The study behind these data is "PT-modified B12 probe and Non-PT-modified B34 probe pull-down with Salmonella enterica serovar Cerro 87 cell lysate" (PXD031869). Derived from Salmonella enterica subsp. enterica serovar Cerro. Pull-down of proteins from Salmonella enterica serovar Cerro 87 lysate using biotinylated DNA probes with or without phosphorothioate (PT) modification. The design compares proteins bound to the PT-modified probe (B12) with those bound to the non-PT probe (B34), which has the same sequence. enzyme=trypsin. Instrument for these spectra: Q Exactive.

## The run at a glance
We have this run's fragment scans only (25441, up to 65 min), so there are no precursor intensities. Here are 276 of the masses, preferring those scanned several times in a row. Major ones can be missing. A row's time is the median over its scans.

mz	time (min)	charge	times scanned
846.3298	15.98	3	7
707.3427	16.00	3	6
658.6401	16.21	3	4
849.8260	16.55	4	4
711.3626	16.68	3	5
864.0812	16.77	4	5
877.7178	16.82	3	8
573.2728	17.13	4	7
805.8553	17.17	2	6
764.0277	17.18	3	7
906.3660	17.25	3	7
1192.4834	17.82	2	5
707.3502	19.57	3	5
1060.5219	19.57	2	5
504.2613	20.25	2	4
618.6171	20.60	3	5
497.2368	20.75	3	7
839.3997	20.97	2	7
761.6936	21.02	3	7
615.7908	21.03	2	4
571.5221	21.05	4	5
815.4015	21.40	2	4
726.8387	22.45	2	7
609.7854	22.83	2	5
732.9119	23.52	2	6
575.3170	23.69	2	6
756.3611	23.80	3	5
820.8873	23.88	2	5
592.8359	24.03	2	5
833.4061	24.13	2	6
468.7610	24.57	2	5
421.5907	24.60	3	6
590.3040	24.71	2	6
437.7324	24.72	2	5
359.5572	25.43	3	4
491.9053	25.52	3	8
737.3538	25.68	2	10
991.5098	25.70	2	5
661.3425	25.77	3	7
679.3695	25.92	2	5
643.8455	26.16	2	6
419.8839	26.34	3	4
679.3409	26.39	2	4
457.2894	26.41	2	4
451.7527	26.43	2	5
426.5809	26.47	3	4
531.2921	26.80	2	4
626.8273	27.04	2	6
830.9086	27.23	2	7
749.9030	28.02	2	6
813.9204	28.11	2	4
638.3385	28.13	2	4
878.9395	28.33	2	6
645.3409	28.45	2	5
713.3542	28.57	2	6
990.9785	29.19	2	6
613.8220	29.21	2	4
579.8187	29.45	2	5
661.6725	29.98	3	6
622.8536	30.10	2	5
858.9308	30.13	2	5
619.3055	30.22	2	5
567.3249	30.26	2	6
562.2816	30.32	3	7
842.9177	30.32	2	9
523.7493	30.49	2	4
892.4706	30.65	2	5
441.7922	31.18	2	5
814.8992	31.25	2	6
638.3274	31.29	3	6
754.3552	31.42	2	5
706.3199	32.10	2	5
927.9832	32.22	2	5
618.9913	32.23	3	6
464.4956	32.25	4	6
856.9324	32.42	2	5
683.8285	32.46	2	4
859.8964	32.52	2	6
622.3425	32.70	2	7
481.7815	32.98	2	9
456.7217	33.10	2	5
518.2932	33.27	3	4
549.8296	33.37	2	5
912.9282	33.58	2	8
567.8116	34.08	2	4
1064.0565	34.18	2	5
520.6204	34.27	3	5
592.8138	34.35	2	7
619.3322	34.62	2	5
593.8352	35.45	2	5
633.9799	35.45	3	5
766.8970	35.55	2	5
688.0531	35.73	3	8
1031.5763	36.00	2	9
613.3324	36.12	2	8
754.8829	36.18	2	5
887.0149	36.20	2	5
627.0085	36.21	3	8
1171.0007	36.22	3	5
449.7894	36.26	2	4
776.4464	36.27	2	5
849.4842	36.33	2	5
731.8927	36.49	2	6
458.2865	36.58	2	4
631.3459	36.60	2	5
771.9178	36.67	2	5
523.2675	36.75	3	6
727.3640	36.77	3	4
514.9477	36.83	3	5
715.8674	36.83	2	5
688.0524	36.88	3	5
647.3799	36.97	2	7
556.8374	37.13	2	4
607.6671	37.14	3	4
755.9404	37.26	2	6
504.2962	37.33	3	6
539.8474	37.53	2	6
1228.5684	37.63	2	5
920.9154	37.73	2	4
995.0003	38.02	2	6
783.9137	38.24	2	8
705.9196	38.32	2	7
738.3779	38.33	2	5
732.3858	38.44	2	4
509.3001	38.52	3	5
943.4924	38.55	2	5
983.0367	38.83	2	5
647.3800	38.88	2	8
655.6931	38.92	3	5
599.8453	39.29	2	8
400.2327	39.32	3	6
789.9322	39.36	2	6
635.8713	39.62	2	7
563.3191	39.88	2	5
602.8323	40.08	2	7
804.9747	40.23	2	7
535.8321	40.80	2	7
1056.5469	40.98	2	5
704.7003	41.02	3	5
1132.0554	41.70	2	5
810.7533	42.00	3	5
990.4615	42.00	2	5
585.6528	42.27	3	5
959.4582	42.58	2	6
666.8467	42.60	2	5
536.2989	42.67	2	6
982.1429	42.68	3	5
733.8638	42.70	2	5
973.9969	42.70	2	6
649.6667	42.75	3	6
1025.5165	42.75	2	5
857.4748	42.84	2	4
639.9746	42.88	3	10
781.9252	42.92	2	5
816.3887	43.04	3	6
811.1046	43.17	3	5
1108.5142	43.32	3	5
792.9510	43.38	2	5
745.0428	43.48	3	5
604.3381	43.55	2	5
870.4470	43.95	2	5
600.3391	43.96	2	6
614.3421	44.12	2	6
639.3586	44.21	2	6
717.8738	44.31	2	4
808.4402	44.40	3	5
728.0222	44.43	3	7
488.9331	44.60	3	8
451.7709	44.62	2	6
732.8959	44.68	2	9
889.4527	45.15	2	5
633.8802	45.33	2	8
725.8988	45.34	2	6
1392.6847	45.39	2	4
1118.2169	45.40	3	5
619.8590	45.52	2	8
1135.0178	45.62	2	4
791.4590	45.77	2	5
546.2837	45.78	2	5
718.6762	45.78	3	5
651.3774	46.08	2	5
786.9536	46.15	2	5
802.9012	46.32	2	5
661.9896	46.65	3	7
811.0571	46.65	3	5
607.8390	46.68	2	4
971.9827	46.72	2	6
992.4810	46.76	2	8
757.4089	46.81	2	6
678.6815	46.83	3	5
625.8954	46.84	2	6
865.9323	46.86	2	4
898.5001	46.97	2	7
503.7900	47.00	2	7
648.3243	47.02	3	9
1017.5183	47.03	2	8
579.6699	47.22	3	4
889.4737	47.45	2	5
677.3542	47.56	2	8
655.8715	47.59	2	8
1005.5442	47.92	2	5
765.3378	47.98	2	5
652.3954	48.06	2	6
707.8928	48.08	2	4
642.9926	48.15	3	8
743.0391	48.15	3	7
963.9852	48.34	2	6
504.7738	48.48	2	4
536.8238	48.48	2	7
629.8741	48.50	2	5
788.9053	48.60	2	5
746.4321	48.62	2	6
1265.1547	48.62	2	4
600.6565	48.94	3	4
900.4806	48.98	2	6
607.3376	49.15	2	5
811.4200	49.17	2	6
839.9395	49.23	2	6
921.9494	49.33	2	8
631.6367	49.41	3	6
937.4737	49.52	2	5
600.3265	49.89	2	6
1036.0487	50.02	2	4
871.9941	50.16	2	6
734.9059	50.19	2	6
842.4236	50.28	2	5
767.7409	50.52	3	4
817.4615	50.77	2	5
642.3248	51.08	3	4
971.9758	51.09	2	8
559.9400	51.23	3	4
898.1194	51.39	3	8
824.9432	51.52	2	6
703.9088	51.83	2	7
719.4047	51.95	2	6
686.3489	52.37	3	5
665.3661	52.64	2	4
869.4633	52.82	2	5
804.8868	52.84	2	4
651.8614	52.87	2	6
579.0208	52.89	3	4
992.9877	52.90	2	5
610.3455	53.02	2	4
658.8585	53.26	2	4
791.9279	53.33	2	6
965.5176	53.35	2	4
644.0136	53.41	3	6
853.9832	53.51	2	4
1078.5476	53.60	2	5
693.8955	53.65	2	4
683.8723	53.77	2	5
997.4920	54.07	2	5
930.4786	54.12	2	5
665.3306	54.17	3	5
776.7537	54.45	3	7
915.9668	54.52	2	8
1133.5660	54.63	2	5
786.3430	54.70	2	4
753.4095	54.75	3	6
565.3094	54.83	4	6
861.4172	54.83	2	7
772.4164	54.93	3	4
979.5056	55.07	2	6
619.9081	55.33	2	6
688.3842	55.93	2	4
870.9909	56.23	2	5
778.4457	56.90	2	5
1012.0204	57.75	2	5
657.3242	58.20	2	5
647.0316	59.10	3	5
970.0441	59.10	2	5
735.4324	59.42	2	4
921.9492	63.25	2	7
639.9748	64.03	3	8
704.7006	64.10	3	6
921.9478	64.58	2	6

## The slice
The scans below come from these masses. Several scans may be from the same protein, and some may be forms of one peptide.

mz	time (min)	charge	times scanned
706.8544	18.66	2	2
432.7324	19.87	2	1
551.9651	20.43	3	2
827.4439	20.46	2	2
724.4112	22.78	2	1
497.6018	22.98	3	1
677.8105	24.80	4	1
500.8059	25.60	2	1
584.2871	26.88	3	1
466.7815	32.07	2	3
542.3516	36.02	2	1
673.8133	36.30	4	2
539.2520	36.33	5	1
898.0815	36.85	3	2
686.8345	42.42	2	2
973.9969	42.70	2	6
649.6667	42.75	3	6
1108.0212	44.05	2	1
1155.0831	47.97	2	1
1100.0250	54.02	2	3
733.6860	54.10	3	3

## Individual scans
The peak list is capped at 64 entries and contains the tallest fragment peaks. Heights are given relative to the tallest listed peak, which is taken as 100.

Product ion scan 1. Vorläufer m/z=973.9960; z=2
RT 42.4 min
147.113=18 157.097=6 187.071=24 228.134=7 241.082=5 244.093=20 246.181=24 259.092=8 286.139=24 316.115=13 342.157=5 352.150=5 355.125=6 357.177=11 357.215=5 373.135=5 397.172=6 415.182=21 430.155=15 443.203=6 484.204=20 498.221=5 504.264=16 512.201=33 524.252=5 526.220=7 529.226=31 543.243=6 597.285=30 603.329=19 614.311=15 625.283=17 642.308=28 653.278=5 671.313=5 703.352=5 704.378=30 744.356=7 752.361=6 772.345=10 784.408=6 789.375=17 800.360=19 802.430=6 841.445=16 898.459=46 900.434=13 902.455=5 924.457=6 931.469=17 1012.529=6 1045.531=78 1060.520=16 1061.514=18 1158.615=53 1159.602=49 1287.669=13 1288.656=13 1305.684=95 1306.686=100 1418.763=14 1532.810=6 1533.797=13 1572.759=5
Fragment assignments: y1 +K 147.113, y2 +V 246.181, y4 +EE 504.264, y5 +V 603.329, y6 +T 704.378, y7 +H 841.445, y8 +G 898.459, y9 +F 1045.531, y10 +I 1158.615, y11 +F 1305.684, y12 +I 1418.763, y13 +N 1532.810, y16 2+ +GEE 924.457, b2 +VG 157.097, b3 +E 286.139, b4 +E 415.182, b5 +N 529.226, b6 +I 642.308, b7 +F 789.375, b8 +I 902.455, b14 1572.759, y3-H2O 357.215, y11-H2O 1287.669, y11-NH3 1288.656, b4-H2O 397.172, b5-NH3 512.201, b6-NH3 625.283, b7-NH3 772.345, a6 614.311, internal GE 187.071, internal NI 228.134, internal EE-H2O 241.082, internal EN 244.093, internal EE 259.092, internal GEE 316.115, internal FGH 342.157, internal EEN-H2O 355.125, internal ENI 357.177, internal EEN 373.135, internal GEEN 430.155, internal FGHT 443.203, y11 isotope 1306.686
Candidate sequences:
- VGEENIFIFGHTVEEVK (very high)
From: Alpha-1,4 glucan phosphorylase (malP, A0A2T9Q9U3)

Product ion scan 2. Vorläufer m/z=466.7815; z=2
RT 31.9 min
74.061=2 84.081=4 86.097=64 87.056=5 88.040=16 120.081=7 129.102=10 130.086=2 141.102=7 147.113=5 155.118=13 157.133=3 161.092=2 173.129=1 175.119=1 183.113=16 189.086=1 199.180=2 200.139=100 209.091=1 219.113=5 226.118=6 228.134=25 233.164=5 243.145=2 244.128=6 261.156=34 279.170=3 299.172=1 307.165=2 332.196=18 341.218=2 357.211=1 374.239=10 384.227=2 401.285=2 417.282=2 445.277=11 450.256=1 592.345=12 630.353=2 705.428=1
Fragment assignments: y1 +K 147.113, y2 +N 261.156, y3 +I 374.239, y4 +A 445.277, y5 +F 592.345, y6 +I 705.428, b2 +NI 228.134, b3 +I 341.218, y1-H2O 129.102, y1-NH3 130.086, y2-H2O 243.145, y2-NH3 244.128, y3-NH3 357.211, a1 87.056, a2 200.139, internal FA 219.113, internal AIN 299.172, internal IFA 332.196, imm. K-NH3 84.081, imm. L/I 86.097, imm. F 120.081
Candidate sequences:
- NIIFAINK (very high)
From: Alpha-1,4 glucan phosphorylase (malP, A0A2T9Q9U3)

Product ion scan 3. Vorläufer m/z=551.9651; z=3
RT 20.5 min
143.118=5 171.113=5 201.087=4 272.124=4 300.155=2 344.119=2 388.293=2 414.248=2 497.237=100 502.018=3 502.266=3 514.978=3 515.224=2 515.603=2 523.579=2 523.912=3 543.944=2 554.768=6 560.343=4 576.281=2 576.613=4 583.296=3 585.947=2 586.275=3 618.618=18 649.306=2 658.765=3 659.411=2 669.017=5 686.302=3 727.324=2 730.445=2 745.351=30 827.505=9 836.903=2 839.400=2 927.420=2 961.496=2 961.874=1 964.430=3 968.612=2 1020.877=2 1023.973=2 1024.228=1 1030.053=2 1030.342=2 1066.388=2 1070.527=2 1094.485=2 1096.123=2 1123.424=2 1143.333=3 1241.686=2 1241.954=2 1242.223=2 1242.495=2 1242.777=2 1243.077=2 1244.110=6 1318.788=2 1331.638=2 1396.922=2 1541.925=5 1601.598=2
Fragment assignments: y3 +KLK 388.293, y5 +GD 560.343, y6 +V 659.411, y7 +A 730.445, y8 +P 827.505, y8 2+ 414.248, b2 +VA 171.113, b3 +E 300.155, a2 143.118
Candidate sequences:
- VAEAINNDPAVGDKLK (high)
From: Alpha-1,4 glucan phosphorylase (malP, A0A2T9Q9U3)

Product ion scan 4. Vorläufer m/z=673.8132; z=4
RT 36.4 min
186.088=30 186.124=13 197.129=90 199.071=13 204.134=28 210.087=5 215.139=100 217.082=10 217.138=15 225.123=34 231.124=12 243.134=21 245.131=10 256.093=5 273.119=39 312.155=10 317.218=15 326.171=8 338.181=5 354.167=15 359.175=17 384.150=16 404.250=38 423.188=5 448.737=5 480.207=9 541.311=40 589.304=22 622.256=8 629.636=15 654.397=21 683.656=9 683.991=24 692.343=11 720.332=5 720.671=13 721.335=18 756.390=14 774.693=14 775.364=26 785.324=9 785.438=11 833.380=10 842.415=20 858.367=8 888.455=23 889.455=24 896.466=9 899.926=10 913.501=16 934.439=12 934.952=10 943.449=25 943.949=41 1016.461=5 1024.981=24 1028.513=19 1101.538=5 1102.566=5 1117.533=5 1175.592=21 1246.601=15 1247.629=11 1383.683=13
Fragment assignments: y2 +GK 204.134, y3 +L 317.218, y4 +S 404.250, y5 +H 541.311, y6 +L 654.397, y7 +M 785.438, y8 +Q 913.501, y9 +D 1028.513, y10 +F 1175.592, y11 +A 1246.601, y12 +H 1383.683, y12 2+ 692.343, y13 2+ +K 756.390, y15 2+ +GD 842.415, y16 2+ +D 899.926, y17 2+ +S 943.449, y18 2+ +Y 1024.981, y18 3+ 683.656, y20 2+ +GQ 1117.533, b2 +EL 243.134, y2-H2O 186.124, y8-NH3 896.466, y8-NH3 2+ 448.737, y17-H2O 2+ 934.439, y18-NH3 2+ 1016.461, b2-H2O 225.123, b3-H2O 354.167, a2 215.139, internal GQ 186.088, internal ES-H2O 199.071, internal ES 217.082, internal SGQ 273.119, internal LHS 338.181, y17 2+ isotope 943.949
Candidate sequences:
- ELESGQYSDGDKHAFDQMLHSLGK (very high)
From: Alpha-1,4 glucan phosphorylase (malP, A0A2T9Q9U3)
Looks chimeric with: IMNVLGEPVDMK [z=2] - b2 245.131, b3 359.175, y5 589.304, y7 775.364, y8 888.455

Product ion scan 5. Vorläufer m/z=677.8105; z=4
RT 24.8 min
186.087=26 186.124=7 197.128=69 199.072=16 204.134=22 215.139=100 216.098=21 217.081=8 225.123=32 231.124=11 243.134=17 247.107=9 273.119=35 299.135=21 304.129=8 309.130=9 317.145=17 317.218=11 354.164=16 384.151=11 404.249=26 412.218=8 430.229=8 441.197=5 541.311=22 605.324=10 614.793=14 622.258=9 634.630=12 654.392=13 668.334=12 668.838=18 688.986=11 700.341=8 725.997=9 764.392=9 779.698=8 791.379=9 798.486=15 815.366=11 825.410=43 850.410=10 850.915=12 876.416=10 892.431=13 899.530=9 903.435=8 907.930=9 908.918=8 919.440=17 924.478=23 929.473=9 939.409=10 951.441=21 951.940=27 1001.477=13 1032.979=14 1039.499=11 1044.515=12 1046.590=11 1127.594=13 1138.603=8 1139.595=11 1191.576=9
Against scan 4, this peptide measures about 15.99 Da heavier. Shared peaks include that scan's b2, y2, y3, y4, y5 and y6. Shifted by that mass, divided by the ion's charge: that scan's y9 to 1044.515, y10 to 1191.576, y12 2+ to 700.341, y13 2+ to 764.392, y15 2+ to 850.410.
Fragment assignments: y2 +GK 204.134, y3 +L 317.218, y4 +S 404.249, y5 +H 541.311, y6 +L 654.392, y9 +DQM(ox) 1044.515, y10 +F 1191.576, y12 2+ +HA 700.341, y13 2+ +K 764.392, y15 2+ +GD 850.410, y16 2+ +D 907.930, y17 2+ +S 951.441, y17 3+ 634.630, y18 2+ +Y 1032.979, y18 3+ 688.986, y21 3+ +SGQ 779.698, b2 +EL 243.134, y2-H2O 186.124, y17-CH4SO 2+ 919.440, b2-H2O 225.123, b3-H2O 354.164, b4-H2O 441.197, a2 215.139, internal SGQ 273.119, y15 2+ isotope 850.915, y17 2+ isotope 951.940
Candidate sequences:
- ELESGQYSDGDKHAFDQM(ox)LHSLGK (very high)
From: Alpha-1,4 glucan phosphorylase (malP, A0A2T9Q9U3)

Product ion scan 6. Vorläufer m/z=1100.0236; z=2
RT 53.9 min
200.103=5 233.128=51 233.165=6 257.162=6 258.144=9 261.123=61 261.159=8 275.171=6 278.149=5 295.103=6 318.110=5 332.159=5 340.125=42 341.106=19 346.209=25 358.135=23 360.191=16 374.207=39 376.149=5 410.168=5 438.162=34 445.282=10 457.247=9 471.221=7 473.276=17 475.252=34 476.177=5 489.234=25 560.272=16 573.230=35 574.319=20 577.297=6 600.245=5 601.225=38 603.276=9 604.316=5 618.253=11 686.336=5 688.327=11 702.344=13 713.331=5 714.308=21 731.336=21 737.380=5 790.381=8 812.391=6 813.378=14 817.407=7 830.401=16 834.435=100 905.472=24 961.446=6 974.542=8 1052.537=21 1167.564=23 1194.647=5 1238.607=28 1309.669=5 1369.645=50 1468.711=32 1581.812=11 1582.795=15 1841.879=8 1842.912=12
Fragment assignments: y2 +QK 275.171, y3 +A 346.209, y4 +E 475.252, y5 +V 574.319, y6 +Y 737.380, y7 +P 834.435, y8 +A 905.472, y9 +F 1052.537, y10 +D 1167.564, y11 +A 1238.607, y12 +M 1369.645, y13 +V 1468.711, y14 +L 1581.812, b4 358.135, b6 +PY 618.253, b7 +L 731.336, b8 +V 830.401, b9 +M 961.446, y2-H2O 257.162, y2-NH3 258.144, y4-H2O 457.247, y7-NH3 817.407, b4-H2O 340.125, b4-NH3 341.106, b5-NH3 438.162, b6-H2O 600.245, b6-NH3 601.225, b7-H2O 713.331, b7-NH3 714.308, b8-H2O 812.391, b8-NH3 813.378, internal AQ 200.103, internal PY-CO 233.128, internal PY 261.123, internal MAD 318.110, internal APY 332.159, internal PYV 360.191, internal PYL 374.207, internal DPY 376.149, internal PYLV 473.276, internal DPYL 489.234, internal PYVEA 560.272, internal PYLVM 604.316, internal PYVEAQ 688.327
Candidate sequences:
- QGGDPYLVMADFAPYVEAQK (very high)
From: Alpha-1,4 glucan phosphorylase (malP, A0A2T9Q9U3)

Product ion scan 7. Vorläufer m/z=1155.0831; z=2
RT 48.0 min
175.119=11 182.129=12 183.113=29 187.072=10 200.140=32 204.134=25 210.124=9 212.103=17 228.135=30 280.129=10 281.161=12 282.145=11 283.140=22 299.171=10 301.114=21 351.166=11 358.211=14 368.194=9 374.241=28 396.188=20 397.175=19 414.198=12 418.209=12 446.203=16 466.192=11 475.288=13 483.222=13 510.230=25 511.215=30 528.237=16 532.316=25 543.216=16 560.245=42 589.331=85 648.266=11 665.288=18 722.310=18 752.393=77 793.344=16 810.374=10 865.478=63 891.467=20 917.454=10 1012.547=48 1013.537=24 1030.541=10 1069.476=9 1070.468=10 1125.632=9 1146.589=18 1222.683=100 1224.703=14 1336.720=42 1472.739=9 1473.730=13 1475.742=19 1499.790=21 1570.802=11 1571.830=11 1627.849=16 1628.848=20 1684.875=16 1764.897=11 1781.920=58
Fragment assignments: y2 +GK 204.134, y4 +GL 374.241, y5 +T 475.288, y7 +GG 589.331, y8 +Y 752.393, y9 +L 865.478, y10 +F 1012.547, y11 +L 1125.632, y12 +P 1222.683, y13 +N 1336.720, y14 +Y 1499.790, y16 +GA 1627.849, y17 +G 1684.875, y18 +P 1781.920, y18 2+ 891.467, b2 +QV 228.135, b3 +A 299.171, b4 +D 414.198, b5 +N 528.237, b9 810.374, y18-NH3 1764.897, b2-H2O 210.124, b3-H2O 281.161, b3-NH3 282.145, b4-H2O 396.188, b4-NH3 397.175, b5-H2O 510.230, b5-NH3 511.215, b7-NH3 665.288, b8-NH3 722.310, b9-NH3 793.344, b11-H2O 1069.476, a2 200.140, internal AD 187.072, internal NP 212.103, internal PGGA 283.140, internal ADN 301.114, internal PLF 358.211, internal AYNP 446.203, internal PGGAYN 560.245, y16 isotope 1628.848
Candidate sequences:
- QVADNPGGAYNPLFLYGGTGLGK (very high)
From: Chromosomal replication initiator protein DnaA (dnaA, P35891)

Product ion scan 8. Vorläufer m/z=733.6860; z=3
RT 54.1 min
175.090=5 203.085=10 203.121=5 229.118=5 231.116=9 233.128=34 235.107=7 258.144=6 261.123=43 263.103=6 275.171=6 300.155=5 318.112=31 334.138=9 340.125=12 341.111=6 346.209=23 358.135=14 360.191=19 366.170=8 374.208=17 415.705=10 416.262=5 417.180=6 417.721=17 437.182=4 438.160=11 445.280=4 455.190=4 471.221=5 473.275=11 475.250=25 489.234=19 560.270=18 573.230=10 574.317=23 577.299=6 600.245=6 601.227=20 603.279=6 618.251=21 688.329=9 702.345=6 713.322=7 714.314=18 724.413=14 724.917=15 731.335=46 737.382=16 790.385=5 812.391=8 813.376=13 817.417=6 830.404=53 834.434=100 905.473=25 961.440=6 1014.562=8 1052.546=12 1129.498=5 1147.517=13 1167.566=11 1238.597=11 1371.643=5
Same neutral mass as scan 6, at another charge and at about the same time. The peaks in common include that scan's y4, y5, y6, y7, y8, y9, y10 and y11.
Fragment assignments: y2 +QK 275.171, y3 +A 346.209, y4 +E 475.250, y5 +V 574.317, y6 +Y 737.382, y7 +P 834.434, y7 2+ 417.721, y8 +A 905.473, y9 +F 1052.546, y10 +D 1167.566, y11 +A 1238.597, b4 358.135, b5 +P 455.190, b6 +Y 618.251, b7 +L 731.335, b8 +V 830.404, b9 +M 961.440, b11 +AD 1147.517, y2-NH3 258.144, y6-H2O 2+ 360.191, b4-H2O 340.125, b4-NH3 341.111, b5-H2O 437.182, b5-NH3 438.160, b6-H2O 600.245, b6-NH3 601.227, b7-H2O 713.322, b7-NH3 714.314, b8-H2O 812.391, b8-NH3 813.376, b11-H2O 1129.498, internal MA-CO 175.090, internal MA 203.085, internal VM-CO 203.121, internal VE 229.118, internal VM 231.116, internal PY-CO 233.128, internal DF-CO 235.107, internal PY 261.123, internal DF 263.103, internal VEA 300.155, internal MAD 318.112, internal ADF 334.138, internal PYL 374.208, internal VMAD 417.180, internal PYLV 473.275, internal DPYL 489.234, internal PYVEA 560.270, internal PYVEAQ 688.329
Candidate sequences:
- QGGDPYLVMADFAPYVEAQK (very high)
From: Alpha-1,4 glucan phosphorylase (malP, A0A2T9Q9U3)

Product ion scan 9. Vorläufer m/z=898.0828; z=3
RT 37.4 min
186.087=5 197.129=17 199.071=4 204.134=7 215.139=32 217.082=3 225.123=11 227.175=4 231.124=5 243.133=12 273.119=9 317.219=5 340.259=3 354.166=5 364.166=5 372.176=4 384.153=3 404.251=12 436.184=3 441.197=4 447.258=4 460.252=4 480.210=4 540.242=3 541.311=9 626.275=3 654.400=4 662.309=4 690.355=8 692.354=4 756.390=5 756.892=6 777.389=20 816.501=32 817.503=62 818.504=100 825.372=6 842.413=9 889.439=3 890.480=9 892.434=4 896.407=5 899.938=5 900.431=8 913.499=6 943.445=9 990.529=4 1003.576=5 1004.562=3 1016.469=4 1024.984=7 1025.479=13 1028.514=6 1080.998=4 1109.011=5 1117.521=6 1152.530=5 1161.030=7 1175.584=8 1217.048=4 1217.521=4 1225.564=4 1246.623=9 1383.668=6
Same neutral mass as scan 4, at another charge. Shared peaks include that scan's y12, y12 2+, y13 2+, y15 2+, y16 2+, y17 2+, y18 2+ and y20 2+.
Fragment assignments: y2 +GK 204.134, y3 +L 317.219, y4 +S 404.251, y5 +H 541.311, y6 +L 654.400, y8 +QM 913.499, y9 +D 1028.514, y10 +F 1175.584, y11 +A 1246.623, y12 +H 1383.668, y12 2+ 692.354, y13 2+ +K 756.390, y15 2+ +GD 842.413, y16 2+ +D 899.938, y17 2+ +S 943.445, y18 2+ +Y 1024.984, y20 2+ +GQ 1117.521, y21 2+ +S 1161.030, y22 2+ +E 1225.564, b2 +EL 243.133, b3 +E 372.176, y18-NH3 2+ 1016.469, y20-NH3 2+ 1109.011, y21-NH3 2+ 1152.530, y22-NH3 2+ 1217.048, b2-H2O 225.123, b3-H2O 354.166, b4-H2O 441.197, b6-H2O 626.275, a2 215.139, internal SGQ 273.119, internal SGQY 436.184, y13 2+ isotope 756.892, y16 2+ isotope 900.431, y18 2+ isotope 1025.479
Candidate sequences:
- ELESGQYSDGDKHAFDQMLHSLGK (very high)
From: Alpha-1,4 glucan phosphorylase (malP, A0A2T9Q9U3)

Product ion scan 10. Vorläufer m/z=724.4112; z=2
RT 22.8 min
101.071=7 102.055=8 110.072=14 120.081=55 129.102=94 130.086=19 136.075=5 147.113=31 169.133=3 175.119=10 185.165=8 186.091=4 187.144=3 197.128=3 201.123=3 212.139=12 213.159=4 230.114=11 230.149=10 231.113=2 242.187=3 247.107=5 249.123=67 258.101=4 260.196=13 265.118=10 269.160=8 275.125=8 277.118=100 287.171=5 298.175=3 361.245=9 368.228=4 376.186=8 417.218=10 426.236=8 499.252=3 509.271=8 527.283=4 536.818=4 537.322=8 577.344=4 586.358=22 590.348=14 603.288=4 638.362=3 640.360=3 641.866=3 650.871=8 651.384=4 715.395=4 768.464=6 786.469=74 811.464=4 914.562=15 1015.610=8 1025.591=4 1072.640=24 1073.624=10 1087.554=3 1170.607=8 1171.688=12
Fragment assignments: y1 +K 147.113, y2 +L 260.196, y3 +T 361.245, y5 +TQ 590.348, y7 +PV 786.469, y8 +K 914.562, y9 +T 1015.610, y10 +G 1072.640, y10 2+ 536.818, y11 +V 1171.688, y11 2+ 586.358, y12 2+ +E 650.871, b2 +FE 277.118, b3 +V 376.186, y1-H2O 129.102, y1-NH3 130.086, y2-H2O 242.187, y7-H2O 768.464, y11-H2O 2+ 577.344, y12-H2O 2+ 641.866, b11-H2O 1170.607, a2 249.123, precursor-H2O 2+ 715.395, internal PV-CO 169.133, internal PV 197.128, internal VT 201.123, internal TK-H2O 212.139, internal TQ 230.114, internal TK 230.149, internal GTK-H2O 269.160, internal GTK 287.171, internal PVT 298.175, internal PVTQ 426.236, internal PVTQT 527.283, internal PVTQTL 640.360, imm. Q 101.071, imm. E 102.055, imm. F 120.081
Candidate sequences:
- FEVGTKPVTQTLK (very high)
From: Chromosomal replication initiator protein DnaA (dnaA, P35891)

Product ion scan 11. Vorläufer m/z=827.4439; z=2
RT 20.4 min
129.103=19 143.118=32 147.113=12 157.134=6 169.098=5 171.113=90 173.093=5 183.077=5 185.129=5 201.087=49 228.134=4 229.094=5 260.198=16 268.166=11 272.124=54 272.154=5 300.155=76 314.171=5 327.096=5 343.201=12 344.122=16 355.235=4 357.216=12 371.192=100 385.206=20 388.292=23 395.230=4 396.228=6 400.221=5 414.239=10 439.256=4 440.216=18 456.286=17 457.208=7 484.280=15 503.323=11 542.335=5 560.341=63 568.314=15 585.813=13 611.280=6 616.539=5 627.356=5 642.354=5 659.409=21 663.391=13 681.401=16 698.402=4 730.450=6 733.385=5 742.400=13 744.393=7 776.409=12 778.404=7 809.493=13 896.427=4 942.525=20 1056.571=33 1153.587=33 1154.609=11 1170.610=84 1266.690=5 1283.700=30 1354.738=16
Same neutral mass as scan 3, at another charge and at about the same time. The peaks in common include scan 3's b2, b3, y3, y5, y6 and y7.
Fragment assignments: y1 +K 147.113, y2 +L 260.198, y3 +K 388.292, y4 +D 503.323, y5 +G 560.341, y6 +V 659.409, y7 +A 730.450, y9 +DP 942.525, y10 +N 1056.571, y11 +N 1170.610, y11 2+ 585.813, y12 +I 1283.700, y12 2+ 642.354, y13 +A 1354.738, y14 2+ +E 742.400, b2 +VA 171.113, b3 +E 300.155, b4 +A 371.192, b5 +I 484.280, y1-H2O 129.103, y5-H2O 542.335, y8-H2O 809.493, y11-NH3 1153.587, y12-NH3 1266.690, y14-H2O 2+ 733.385, a2 143.118, a4 343.201, a5 456.286, internal AI-CO 157.134, internal PA 169.098, internal AE-CO 173.093, internal AE-H2O 183.077, internal AI 185.129, internal AE 201.087, internal IN 228.134, internal NN 229.094, internal PAV 268.166, internal AEA 272.124, internal EAI 314.171, internal NND 344.122, internal DKL 357.216, internal AEAI 385.206, internal VGDK 400.221, internal GDKL 414.239, internal PAVGD 440.216, internal INND 457.208, internal PAVGDK 568.314
Candidate sequences:
- VAEAINNDPAVGDKLK (very high)
From: Alpha-1,4 glucan phosphorylase (malP, A0A2T9Q9U3)

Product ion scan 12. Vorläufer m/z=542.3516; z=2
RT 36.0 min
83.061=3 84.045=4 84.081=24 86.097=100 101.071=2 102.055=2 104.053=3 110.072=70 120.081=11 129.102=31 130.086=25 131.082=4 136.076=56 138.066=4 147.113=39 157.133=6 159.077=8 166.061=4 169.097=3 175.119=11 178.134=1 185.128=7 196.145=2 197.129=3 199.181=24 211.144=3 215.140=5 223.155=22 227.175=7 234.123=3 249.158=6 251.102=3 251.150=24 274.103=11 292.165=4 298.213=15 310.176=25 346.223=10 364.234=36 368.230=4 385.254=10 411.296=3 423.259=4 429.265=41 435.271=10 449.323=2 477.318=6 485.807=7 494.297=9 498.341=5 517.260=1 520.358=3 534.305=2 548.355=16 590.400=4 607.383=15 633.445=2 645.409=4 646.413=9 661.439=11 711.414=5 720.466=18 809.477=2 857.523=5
Fragment assignments: y1 +K 147.113, y2 +Y 310.176, y3 +L 423.259, y4 +A 494.297, y5 +L 607.383, y6 +I 720.466, y7 +H 857.523, y7 2+ 429.265, y8 2+ +L 485.807, b2 +LL 227.175, b3 +H 364.234, b4 +I 477.318, b5 +L 590.400, b6 +A 661.439, y1-H2O 129.102, y1-NH3 130.086, y2-H2O 292.165, b3-H2O 346.223, a2 199.181, a4 449.323, a6 633.445, internal LA-CO 157.133, internal LA 185.128, internal LH-CO 223.155, internal LH 251.150, internal ILA 298.213, internal ILAL 411.296, internal HILA 435.271, imm. K-NH3 84.081, imm. L/I 86.097, imm. H 110.072, imm. Y 136.076
Candidate sequences:
- LLHILALYK (very high)
From: Alpha-1,4 glucan phosphorylase (malP, A0A2T9Q9U3)

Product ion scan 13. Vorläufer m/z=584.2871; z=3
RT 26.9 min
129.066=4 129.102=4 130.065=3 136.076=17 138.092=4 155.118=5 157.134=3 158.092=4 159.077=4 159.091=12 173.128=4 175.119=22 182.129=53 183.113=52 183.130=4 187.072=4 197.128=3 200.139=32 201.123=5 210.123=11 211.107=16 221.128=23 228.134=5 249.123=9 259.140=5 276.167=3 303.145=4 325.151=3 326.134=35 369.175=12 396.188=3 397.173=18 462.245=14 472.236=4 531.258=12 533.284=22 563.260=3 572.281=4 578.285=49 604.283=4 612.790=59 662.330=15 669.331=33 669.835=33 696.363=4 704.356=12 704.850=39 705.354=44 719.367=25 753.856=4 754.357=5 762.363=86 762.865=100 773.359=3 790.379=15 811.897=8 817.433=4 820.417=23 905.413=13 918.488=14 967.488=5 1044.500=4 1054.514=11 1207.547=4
Fragment assignments: y1 +R 175.119, y2 +T 276.167, y3 +W 462.245, y4 +A 533.284, y5 +E 662.330, y6 +Q 790.379, y7 +D 905.413, y8 2+ +R 531.258, y9 2+ +Y 612.790, y10 2+ +L 669.331, y11 2+ +A 704.850, y12 2+ +D 762.363, y13 2+ +V 811.897, b2 +QV 228.134, y1-NH3 158.092, y2-NH3 259.140, y6-NH3 773.359, y9-NH3 1207.547, y9-NH3 2+ 604.283, y12-NH3 2+ 753.856, b2-H2O 210.123, b2-NH3 211.107, b3-H2O 325.151, b3-NH3 326.134, b4-H2O 396.188, b4-NH3 397.173, b8-H2O 2+ 472.236, a2 200.139, precursor-H2O 3+ 578.285, internal DA-CO 159.077, internal DA 187.072, internal YRDQ 563.260, imm. Y 136.076, imm. W 159.091, y10 2+ isotope 669.835, y11 2+ isotope 705.354, y12-NH3 2+ isotope 754.357, y12 2+ isotope 762.865
Candidate sequences:
- QVDALYRDQEAWTR (very high)
From: Alpha-1,4 glucan phosphorylase (malP, A0A2T9Q9U3)

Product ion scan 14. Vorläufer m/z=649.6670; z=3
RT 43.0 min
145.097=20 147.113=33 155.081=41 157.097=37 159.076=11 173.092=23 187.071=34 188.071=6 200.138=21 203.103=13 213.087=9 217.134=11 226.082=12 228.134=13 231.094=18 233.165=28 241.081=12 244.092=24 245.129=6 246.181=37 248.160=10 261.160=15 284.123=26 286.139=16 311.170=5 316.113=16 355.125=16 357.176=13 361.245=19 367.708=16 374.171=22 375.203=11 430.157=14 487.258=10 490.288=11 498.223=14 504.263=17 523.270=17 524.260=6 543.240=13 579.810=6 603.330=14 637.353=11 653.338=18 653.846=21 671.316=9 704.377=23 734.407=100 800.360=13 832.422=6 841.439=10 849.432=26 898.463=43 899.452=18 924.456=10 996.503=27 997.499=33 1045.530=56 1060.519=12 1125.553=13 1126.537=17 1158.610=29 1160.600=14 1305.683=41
The same neutral mass as scan 1, in a different charge state. Recurring here: that scan's y5, y6, y7, y8, y9, y10, y11 and y16 2+.
Fragment assignments: y1 +K 147.113, y2 +V 246.181, y4 +EE 504.263, y5 +V 603.330, y6 +T 704.377, y7 +H 841.439, y8 +G 898.463, y9 +F 1045.530, y9 2+ 523.270, y10 +I 1158.610, y10 2+ 579.810, y11 +F 1305.683, y11 2+ 653.338, y16 2+ 924.456, b2 +VG 157.097, b3 +E 286.139, internal GEE 316.113, internal ENI 357.176, internal NIF 375.203, internal GEEN 430.157, y11 2+ isotope 653.846
Candidate sequences:
- VGEENIFIFGHTVEEVK (very high)
From: Alpha-1,4 glucan phosphorylase (malP, A0A2T9Q9U3)

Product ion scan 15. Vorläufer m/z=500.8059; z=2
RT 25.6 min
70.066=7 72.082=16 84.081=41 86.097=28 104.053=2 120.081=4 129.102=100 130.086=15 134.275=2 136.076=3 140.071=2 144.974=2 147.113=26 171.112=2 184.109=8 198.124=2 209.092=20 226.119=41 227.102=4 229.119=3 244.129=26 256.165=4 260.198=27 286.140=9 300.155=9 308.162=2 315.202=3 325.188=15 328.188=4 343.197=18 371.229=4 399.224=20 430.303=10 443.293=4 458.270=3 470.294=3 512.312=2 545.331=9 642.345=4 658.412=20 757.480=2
Fragment assignments: y1 +K 147.113, y2 +L 260.198, y4 +AV 430.303, y5 +D 545.331, y6 +L 658.412, y7 +V 757.480, y8 2+ +K 443.293, b2 +DK 244.129, b3 +V 343.197, b6 +LDA 642.345, y1-H2O 129.102, y1-NH3 130.086, b2-H2O 226.119, b2-NH3 227.102, b3-H2O 325.188, a3 315.202, internal AV 171.112, internal LD 229.119, internal DAV 286.140, internal LDA 300.155, internal VLD 328.188, internal VLDA 399.224, imm. V 72.082, imm. K-NH3 84.081, imm. L/I 86.097
Candidate sequences:
- DKVLDAVLK (very high)
From: Alpha-1,4 glucan phosphorylase (malP, A0A2T9Q9U3)

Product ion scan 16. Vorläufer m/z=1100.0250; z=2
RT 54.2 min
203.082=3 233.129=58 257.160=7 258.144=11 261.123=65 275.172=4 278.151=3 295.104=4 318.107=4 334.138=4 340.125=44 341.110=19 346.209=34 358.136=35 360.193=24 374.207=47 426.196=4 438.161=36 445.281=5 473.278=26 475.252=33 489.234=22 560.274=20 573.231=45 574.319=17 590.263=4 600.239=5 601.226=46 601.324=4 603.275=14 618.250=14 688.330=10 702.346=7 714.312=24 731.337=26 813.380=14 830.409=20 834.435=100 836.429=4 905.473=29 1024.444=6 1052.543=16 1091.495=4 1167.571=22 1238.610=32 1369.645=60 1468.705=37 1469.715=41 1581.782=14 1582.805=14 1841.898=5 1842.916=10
Same neutral mass as scan 8, in a different charge state and at about the same time. Shared peaks include scan 8's y3, y4, y5, y7, y8, y9, y10 and y11.
Fragment assignments: y2 +QK 275.172, y3 +A 346.209, y4 +E 475.252, y5 +V 574.319, y7 +PY 834.435, y8 +A 905.473, y9 +F 1052.543, y10 +D 1167.571, y11 +A 1238.610, y12 +M 1369.645, y13 +V 1468.705, y14 +L 1581.782, y16 +PY 1841.898, b4 358.136, b6 +PY 618.250, b7 +L 731.337, b8 +V 830.409, y2-H2O 257.160, y2-NH3 258.144, b4-H2O 340.125, b4-NH3 341.110, b5-NH3 438.161, b6-H2O 600.239, b6-NH3 601.226, b7-NH3 714.312, b8-NH3 813.380, internal PY-CO 233.129, internal PY 261.123, internal ADF 334.138, internal PYV 360.193, internal PYL 374.207, internal PYLV 473.278, internal DPYL 489.234, internal PYVEA 560.274, internal PYVEAQ 688.330, y13 isotope 1469.715, y16 isotope 1842.916
Candidate sequences:
- QGGDPYLVMADFAPYVEAQK (very high)
From: Alpha-1,4 glucan phosphorylase (malP, A0A2T9Q9U3)

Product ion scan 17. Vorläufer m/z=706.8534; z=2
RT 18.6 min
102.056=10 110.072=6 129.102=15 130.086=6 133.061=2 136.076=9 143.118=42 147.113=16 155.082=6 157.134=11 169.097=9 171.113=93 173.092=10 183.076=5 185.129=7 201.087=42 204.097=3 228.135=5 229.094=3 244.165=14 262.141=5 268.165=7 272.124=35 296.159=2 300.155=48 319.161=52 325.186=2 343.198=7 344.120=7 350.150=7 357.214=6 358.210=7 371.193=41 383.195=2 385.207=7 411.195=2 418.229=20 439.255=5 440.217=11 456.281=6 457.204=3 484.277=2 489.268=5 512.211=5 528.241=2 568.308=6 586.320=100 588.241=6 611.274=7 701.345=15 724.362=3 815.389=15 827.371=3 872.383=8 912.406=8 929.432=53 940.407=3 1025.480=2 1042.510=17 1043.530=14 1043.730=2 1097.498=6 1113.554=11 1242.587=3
Relative to scan 11, the neutral mass is about 241.18 Da lighter. The peaks in common include scan 11's b2, b3, b4, b5 and y1. Shifted by that mass: that scan's y4 to 262.141 (y2 here), y5 to 319.161 (y3 here), y6 to 418.229 (y4 here), y7 to 489.268 (y5 here), y9 to 701.345 (y7 here).
Fragment assignments: y1 +K 147.113, y2 +D 262.141, y3 +G 319.161, y4 +V 418.229, y5 +A 489.268, y6 +P 586.320, y7 +D 701.345, y8 +N 815.389, y9 +N 929.432, y10 +I 1042.510, y11 +A 1113.554, y12 +E 1242.587, b2 +VA 171.113, b3 +E 300.155, b4 +A 371.193, b5 +I 484.277, y1-H2O 129.102, y1-NH3 130.086, y6-H2O 568.308, y9-NH3 912.406, y10-NH3 1025.480, a2 143.118, a4 343.198, a5 456.281, internal AI-CO 157.134, internal PA 169.097, internal AE-CO 173.092, internal AE-H2O 183.076, internal AI 185.129, internal AE 201.087, internal IN 228.135, internal NN 229.094, internal PAV 268.165, internal AEA 272.124, internal PAVG 325.186, internal NND 344.120, internal DPAV 383.195, internal AEAI 385.207, internal PAVGD 440.217, internal INND 457.204, imm. E 102.056
Candidate sequences:
- VAEAINNDPAVGDK (very high)
From: Alpha-1,4 glucan phosphorylase (malP, A0A2T9Q9U3)

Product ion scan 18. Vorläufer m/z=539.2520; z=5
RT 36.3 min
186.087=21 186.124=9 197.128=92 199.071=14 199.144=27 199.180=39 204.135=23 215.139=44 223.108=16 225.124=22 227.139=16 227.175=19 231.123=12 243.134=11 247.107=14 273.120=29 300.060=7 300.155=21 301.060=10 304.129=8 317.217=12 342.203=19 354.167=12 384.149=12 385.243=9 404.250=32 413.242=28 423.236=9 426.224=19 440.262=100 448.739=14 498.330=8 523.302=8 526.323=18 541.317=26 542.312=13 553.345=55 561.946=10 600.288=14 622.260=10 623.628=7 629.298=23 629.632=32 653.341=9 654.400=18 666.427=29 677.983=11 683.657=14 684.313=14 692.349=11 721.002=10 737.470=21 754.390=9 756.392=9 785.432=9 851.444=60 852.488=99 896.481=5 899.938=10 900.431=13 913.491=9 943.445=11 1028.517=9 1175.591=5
The same neutral mass as scan 4, in a different charge state and at about the same time. Shared peaks include that scan's y8, y9, y10, y12 2+, y13 2+, y16 2+, y17 2+ and y18 3+.
Fragment assignments: y2 +GK 204.135, y3 +L 317.217, y4 +S 404.250, y6 +LH 654.400, y7 +M 785.432, y8 +Q 913.491, y9 +D 1028.517, y10 +F 1175.591, y12 2+ +HA 692.349, y13 2+ +K 756.392, y15 3+ +GD 561.946, y16 2+ +D 899.938, y16 3+ 600.288, y17 2+ +S 943.445, y17 3+ 629.298, y18 3+ +Y 683.657, b2 +EL 243.134, y2-H2O 186.124, y5-H2O 523.302, y8-NH3 2+ 448.739, b2-H2O 225.124, b3-H2O 354.167, a2 215.139, internal SGQ 273.120, y17 3+ isotope 629.632
Candidate sequences:
- ELESGQYSDGDKHAFDQMLHSLGK (very high)
From: Alpha-1,4 glucan phosphorylase (malP, A0A2T9Q9U3)
Looks chimeric with: ILDALLPPAR [z=2] - b2 227.175, b3 342.203, b4 413.242, y4 440.262, b5 526.323, y5 553.345, y6 666.427, y7 737.470, y8 852.488

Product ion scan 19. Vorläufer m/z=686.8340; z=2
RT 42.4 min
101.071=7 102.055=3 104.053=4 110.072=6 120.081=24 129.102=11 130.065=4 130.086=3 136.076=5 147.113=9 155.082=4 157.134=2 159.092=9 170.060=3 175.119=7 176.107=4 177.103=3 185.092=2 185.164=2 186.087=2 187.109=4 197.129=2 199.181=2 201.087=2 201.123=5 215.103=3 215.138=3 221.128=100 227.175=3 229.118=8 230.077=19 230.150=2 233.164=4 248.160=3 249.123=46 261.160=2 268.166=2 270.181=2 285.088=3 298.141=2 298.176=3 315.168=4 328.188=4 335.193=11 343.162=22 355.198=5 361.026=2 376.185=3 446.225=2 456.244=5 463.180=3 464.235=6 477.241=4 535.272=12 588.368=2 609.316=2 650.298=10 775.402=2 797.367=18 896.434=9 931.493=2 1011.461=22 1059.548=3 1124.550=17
Fragment assignments: none made
Candidate sequences: none found

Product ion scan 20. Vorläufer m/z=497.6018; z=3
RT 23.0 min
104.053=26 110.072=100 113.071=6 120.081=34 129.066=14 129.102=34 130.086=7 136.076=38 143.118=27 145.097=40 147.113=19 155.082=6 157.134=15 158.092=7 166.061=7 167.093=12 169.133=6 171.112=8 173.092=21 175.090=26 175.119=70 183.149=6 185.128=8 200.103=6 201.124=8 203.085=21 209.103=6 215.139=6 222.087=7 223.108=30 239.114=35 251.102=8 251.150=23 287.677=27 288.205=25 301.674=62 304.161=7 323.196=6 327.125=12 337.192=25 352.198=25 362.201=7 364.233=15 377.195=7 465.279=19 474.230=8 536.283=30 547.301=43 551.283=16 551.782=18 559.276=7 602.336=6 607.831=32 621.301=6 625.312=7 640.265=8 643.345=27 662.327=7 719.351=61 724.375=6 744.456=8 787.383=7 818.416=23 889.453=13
Fragment assignments: y1 +R 175.119, y3 +MA 377.195, y5 +GI 547.301, y6 +N(deam) 662.327, y7 +G 719.351, y8 +V 818.416, y9 +A 889.453, b2 +TH 239.114, b3 +L 352.198, b4 +L 465.279, b5 +H 602.336, b5 2+ 301.674, b6 2+ +A 337.192, y1-NH3 158.092, internal AV-CO 143.118, internal AV 171.112, internal MA-CO 175.090, internal MA 203.085, internal HA 209.103, internal HL 251.150, internal HLL 364.233, imm. M 104.053, imm. H 110.072
Candidate sequences:
- THLLHAVGN(deam)GIMAR (very high)
From: Chromosomal replication initiator protein DnaA (dnaA, P35891)

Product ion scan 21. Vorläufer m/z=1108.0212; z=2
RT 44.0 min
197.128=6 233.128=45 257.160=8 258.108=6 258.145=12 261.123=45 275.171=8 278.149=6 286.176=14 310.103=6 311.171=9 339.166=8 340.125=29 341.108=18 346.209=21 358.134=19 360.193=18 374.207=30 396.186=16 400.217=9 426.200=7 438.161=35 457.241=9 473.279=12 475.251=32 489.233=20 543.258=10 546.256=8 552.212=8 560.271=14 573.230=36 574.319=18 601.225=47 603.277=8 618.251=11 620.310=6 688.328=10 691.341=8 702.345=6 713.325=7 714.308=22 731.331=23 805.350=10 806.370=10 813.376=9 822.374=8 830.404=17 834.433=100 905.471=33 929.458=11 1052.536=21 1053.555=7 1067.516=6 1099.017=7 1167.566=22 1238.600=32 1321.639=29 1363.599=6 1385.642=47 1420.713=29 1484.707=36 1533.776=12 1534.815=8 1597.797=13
Against scan 8, the neutral mass is about 15.99 Da heavier. Recurring here: that scan's y3, y4, y5, y7, y8, y9, y10 and y11.
Fragment assignments: y2 +QK 275.171, y3 +A 346.209, y4 +E 475.251, y5 +V 574.319, y7 +PY 834.433, y8 +A 905.471, y9 +F 1052.536, y10 +D 1167.566, y11 +A 1238.600, y12 +M(ox) 1385.642, y13 +V 1484.707, y14 +L 1597.797, y16 2+ +PY 929.458, b4 358.134, b6 +PY 618.251, b7 +L 731.331, b8 +V 830.404, y2-H2O 257.160, y2-NH3 258.145, y4-H2O 457.241, y12-CH4SO 1321.639, y13-CH4SO 1420.713, b4-H2O 340.125, b4-NH3 341.108, b5-NH3 438.161, b6-NH3 601.225, b7-H2O 713.325, b7-NH3 714.308, b8-NH3 813.376, b13-H2O 1363.599, precursor-H2O 2+ 1099.017, internal PY-CO 233.128, internal PY 261.123, internal LVM(ox) 360.193, internal PYL 374.207, internal DPYL 489.233, internal PYVEA 560.271, internal PYLVM(ox) 620.310, internal PYVEAQ 688.328
Candidate sequences:
- QGGDPYLVM(ox)ADFAPYVEAQK (very high)
From: Alpha-1,4 glucan phosphorylase (malP, A0A2T9Q9U3)

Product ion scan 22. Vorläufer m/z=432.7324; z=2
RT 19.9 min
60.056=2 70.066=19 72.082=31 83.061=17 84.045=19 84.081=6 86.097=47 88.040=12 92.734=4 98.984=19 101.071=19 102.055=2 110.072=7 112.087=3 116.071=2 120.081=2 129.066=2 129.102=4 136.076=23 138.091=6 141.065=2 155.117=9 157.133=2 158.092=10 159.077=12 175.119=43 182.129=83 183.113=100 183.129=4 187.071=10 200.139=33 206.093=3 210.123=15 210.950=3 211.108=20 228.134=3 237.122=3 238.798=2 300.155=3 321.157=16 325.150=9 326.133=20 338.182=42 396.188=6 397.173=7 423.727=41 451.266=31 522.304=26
Fragment assignments: y1 +R 175.119, y2 +Y 338.182, y3 +L 451.266, y4 +A 522.304, b2 +QV 228.134, y1-NH3 158.092, y2-NH3 321.157, b2-H2O 210.123, b2-NH3 211.108, b3-H2O 325.150, b3-NH3 326.133, b4-H2O 396.188, b4-NH3 397.173, a1 101.071, a2 200.139, precursor-H2O 2+ 423.727, internal DA-CO 159.077, internal DA 187.071, internal DAL 300.155, imm. V 72.082, imm. Q-NH3 84.045, imm. L/I 86.097, imm. D 88.040, imm. R-NH3 112.087, imm. Y 136.076
Candidate sequences:
- QVDALYR (very high)
From: Alpha-1,4 glucan phosphorylase (malP, A0A2T9Q9U3)

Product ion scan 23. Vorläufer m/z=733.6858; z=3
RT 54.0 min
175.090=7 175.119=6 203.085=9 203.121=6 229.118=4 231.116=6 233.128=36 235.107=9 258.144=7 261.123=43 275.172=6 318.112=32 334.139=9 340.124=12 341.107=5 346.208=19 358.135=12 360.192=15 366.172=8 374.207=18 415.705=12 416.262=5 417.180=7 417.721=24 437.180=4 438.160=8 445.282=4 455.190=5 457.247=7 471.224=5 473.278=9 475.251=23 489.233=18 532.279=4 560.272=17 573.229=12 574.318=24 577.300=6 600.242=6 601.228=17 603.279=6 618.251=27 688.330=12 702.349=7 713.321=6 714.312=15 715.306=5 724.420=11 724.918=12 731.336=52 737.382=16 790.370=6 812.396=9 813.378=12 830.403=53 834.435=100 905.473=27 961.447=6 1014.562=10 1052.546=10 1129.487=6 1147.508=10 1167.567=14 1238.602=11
Same neutral mass as scan 16, at another charge and at about the same time. The peaks in common include scan 16's y3, y4, y5, y7, y8, y9, y10 and y11.
Fragment assignments: y2 +QK 275.172, y3 +A 346.208, y4 +E 475.251, y5 +V 574.318, y6 +Y 737.382, y7 +P 834.435, y7 2+ 417.721, y8 +A 905.473, y9 +F 1052.546, y10 +D 1167.567, y11 +A 1238.602, b4 358.135, b5 +P 455.190, b6 +Y 618.251, b7 +L 731.336, b8 +V 830.403, b9 +M 961.447, b11 +AD 1147.508, y2-NH3 258.144, y6-H2O 2+ 360.192, b4-H2O 340.124, b4-NH3 341.107, b5-H2O 437.180, b5-NH3 438.160, b6-H2O 600.242, b6-NH3 601.228, b7-H2O 713.321, b7-NH3 714.312, b8-H2O 812.396, b8-NH3 813.378, b11-H2O 1129.487, internal MA-CO 175.090, internal MA 203.085, internal VM-CO 203.121, internal VE 229.118, internal VM 231.116, internal PY-CO 233.128, internal PY 261.123, internal MAD 318.112, internal ADF 334.139, internal PYL 374.207, internal VMAD 417.180, internal PYLV 473.278, internal DPYL 489.233, internal PYVEA 560.272, internal PYVEAQ 688.330
Candidate sequences:
- QGGDPYLVMADFAPYVEAQK (very high)
From: Alpha-1,4 glucan phosphorylase (malP, A0A2T9Q9U3)

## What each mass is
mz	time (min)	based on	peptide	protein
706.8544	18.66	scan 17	VAEAINNDPAVGDK	malP
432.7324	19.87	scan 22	QVDALYR	malP
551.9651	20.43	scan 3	VAEAINNDPAVGDKLK	malP
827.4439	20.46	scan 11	VAEAINNDPAVGDKLK	malP
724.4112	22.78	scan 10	FEVGTKPVTQTLK	dnaA
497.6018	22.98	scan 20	THLLHAVGN(deam)GIMAR	dnaA
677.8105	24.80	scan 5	ELESGQYSDGDKHAFDQM(ox)LHSLGK	malP
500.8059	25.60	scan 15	DKVLDAVLK	malP
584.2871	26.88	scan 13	QVDALYRDQEAWTR	malP
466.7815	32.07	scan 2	NIIFAINK	malP
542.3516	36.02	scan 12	LLHILALYK	malP
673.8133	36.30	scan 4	ELESGQYSDGDKHAFDQMLHSLGK	malP
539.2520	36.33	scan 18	ELESGQYSDGDKHAFDQMLHSLGK	malP
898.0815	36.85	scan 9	ELESGQYSDGDKHAFDQMLHSLGK	malP
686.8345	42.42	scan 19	unassigned	-
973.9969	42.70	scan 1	VGEENIFIFGHTVEEVK	malP
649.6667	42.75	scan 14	VGEENIFIFGHTVEEVK	malP
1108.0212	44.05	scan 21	QGGDPYLVM(ox)ADFAPYVEAQK	malP
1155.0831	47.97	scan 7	QVADNPGGAYNPLFLYGGTGLGK	dnaA
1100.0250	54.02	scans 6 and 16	QGGDPYLVMADFAPYVEAQK	malP
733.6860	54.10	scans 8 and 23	QGGDPYLVMADFAPYVEAQK	malP

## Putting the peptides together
- Scans 1, 2, 3, 4, 5, 6, 8, 9, 11, 12, 13, 14, 15, 16, 17, 18, 21, 22 and 23: 10 peptides of Alpha-1,4 glucan phosphorylase (malP, A0A2T9Q9U3). These scans cover residues 546-554, 584-607, 669-685 and 701-767 of its 797 residues.
- Scans 7, 10 and 20: 3 peptides of Chromosomal replication initiator protein DnaA (dnaA, P35891). These scans cover residues 76-88 and 155-191 of its 466 residues.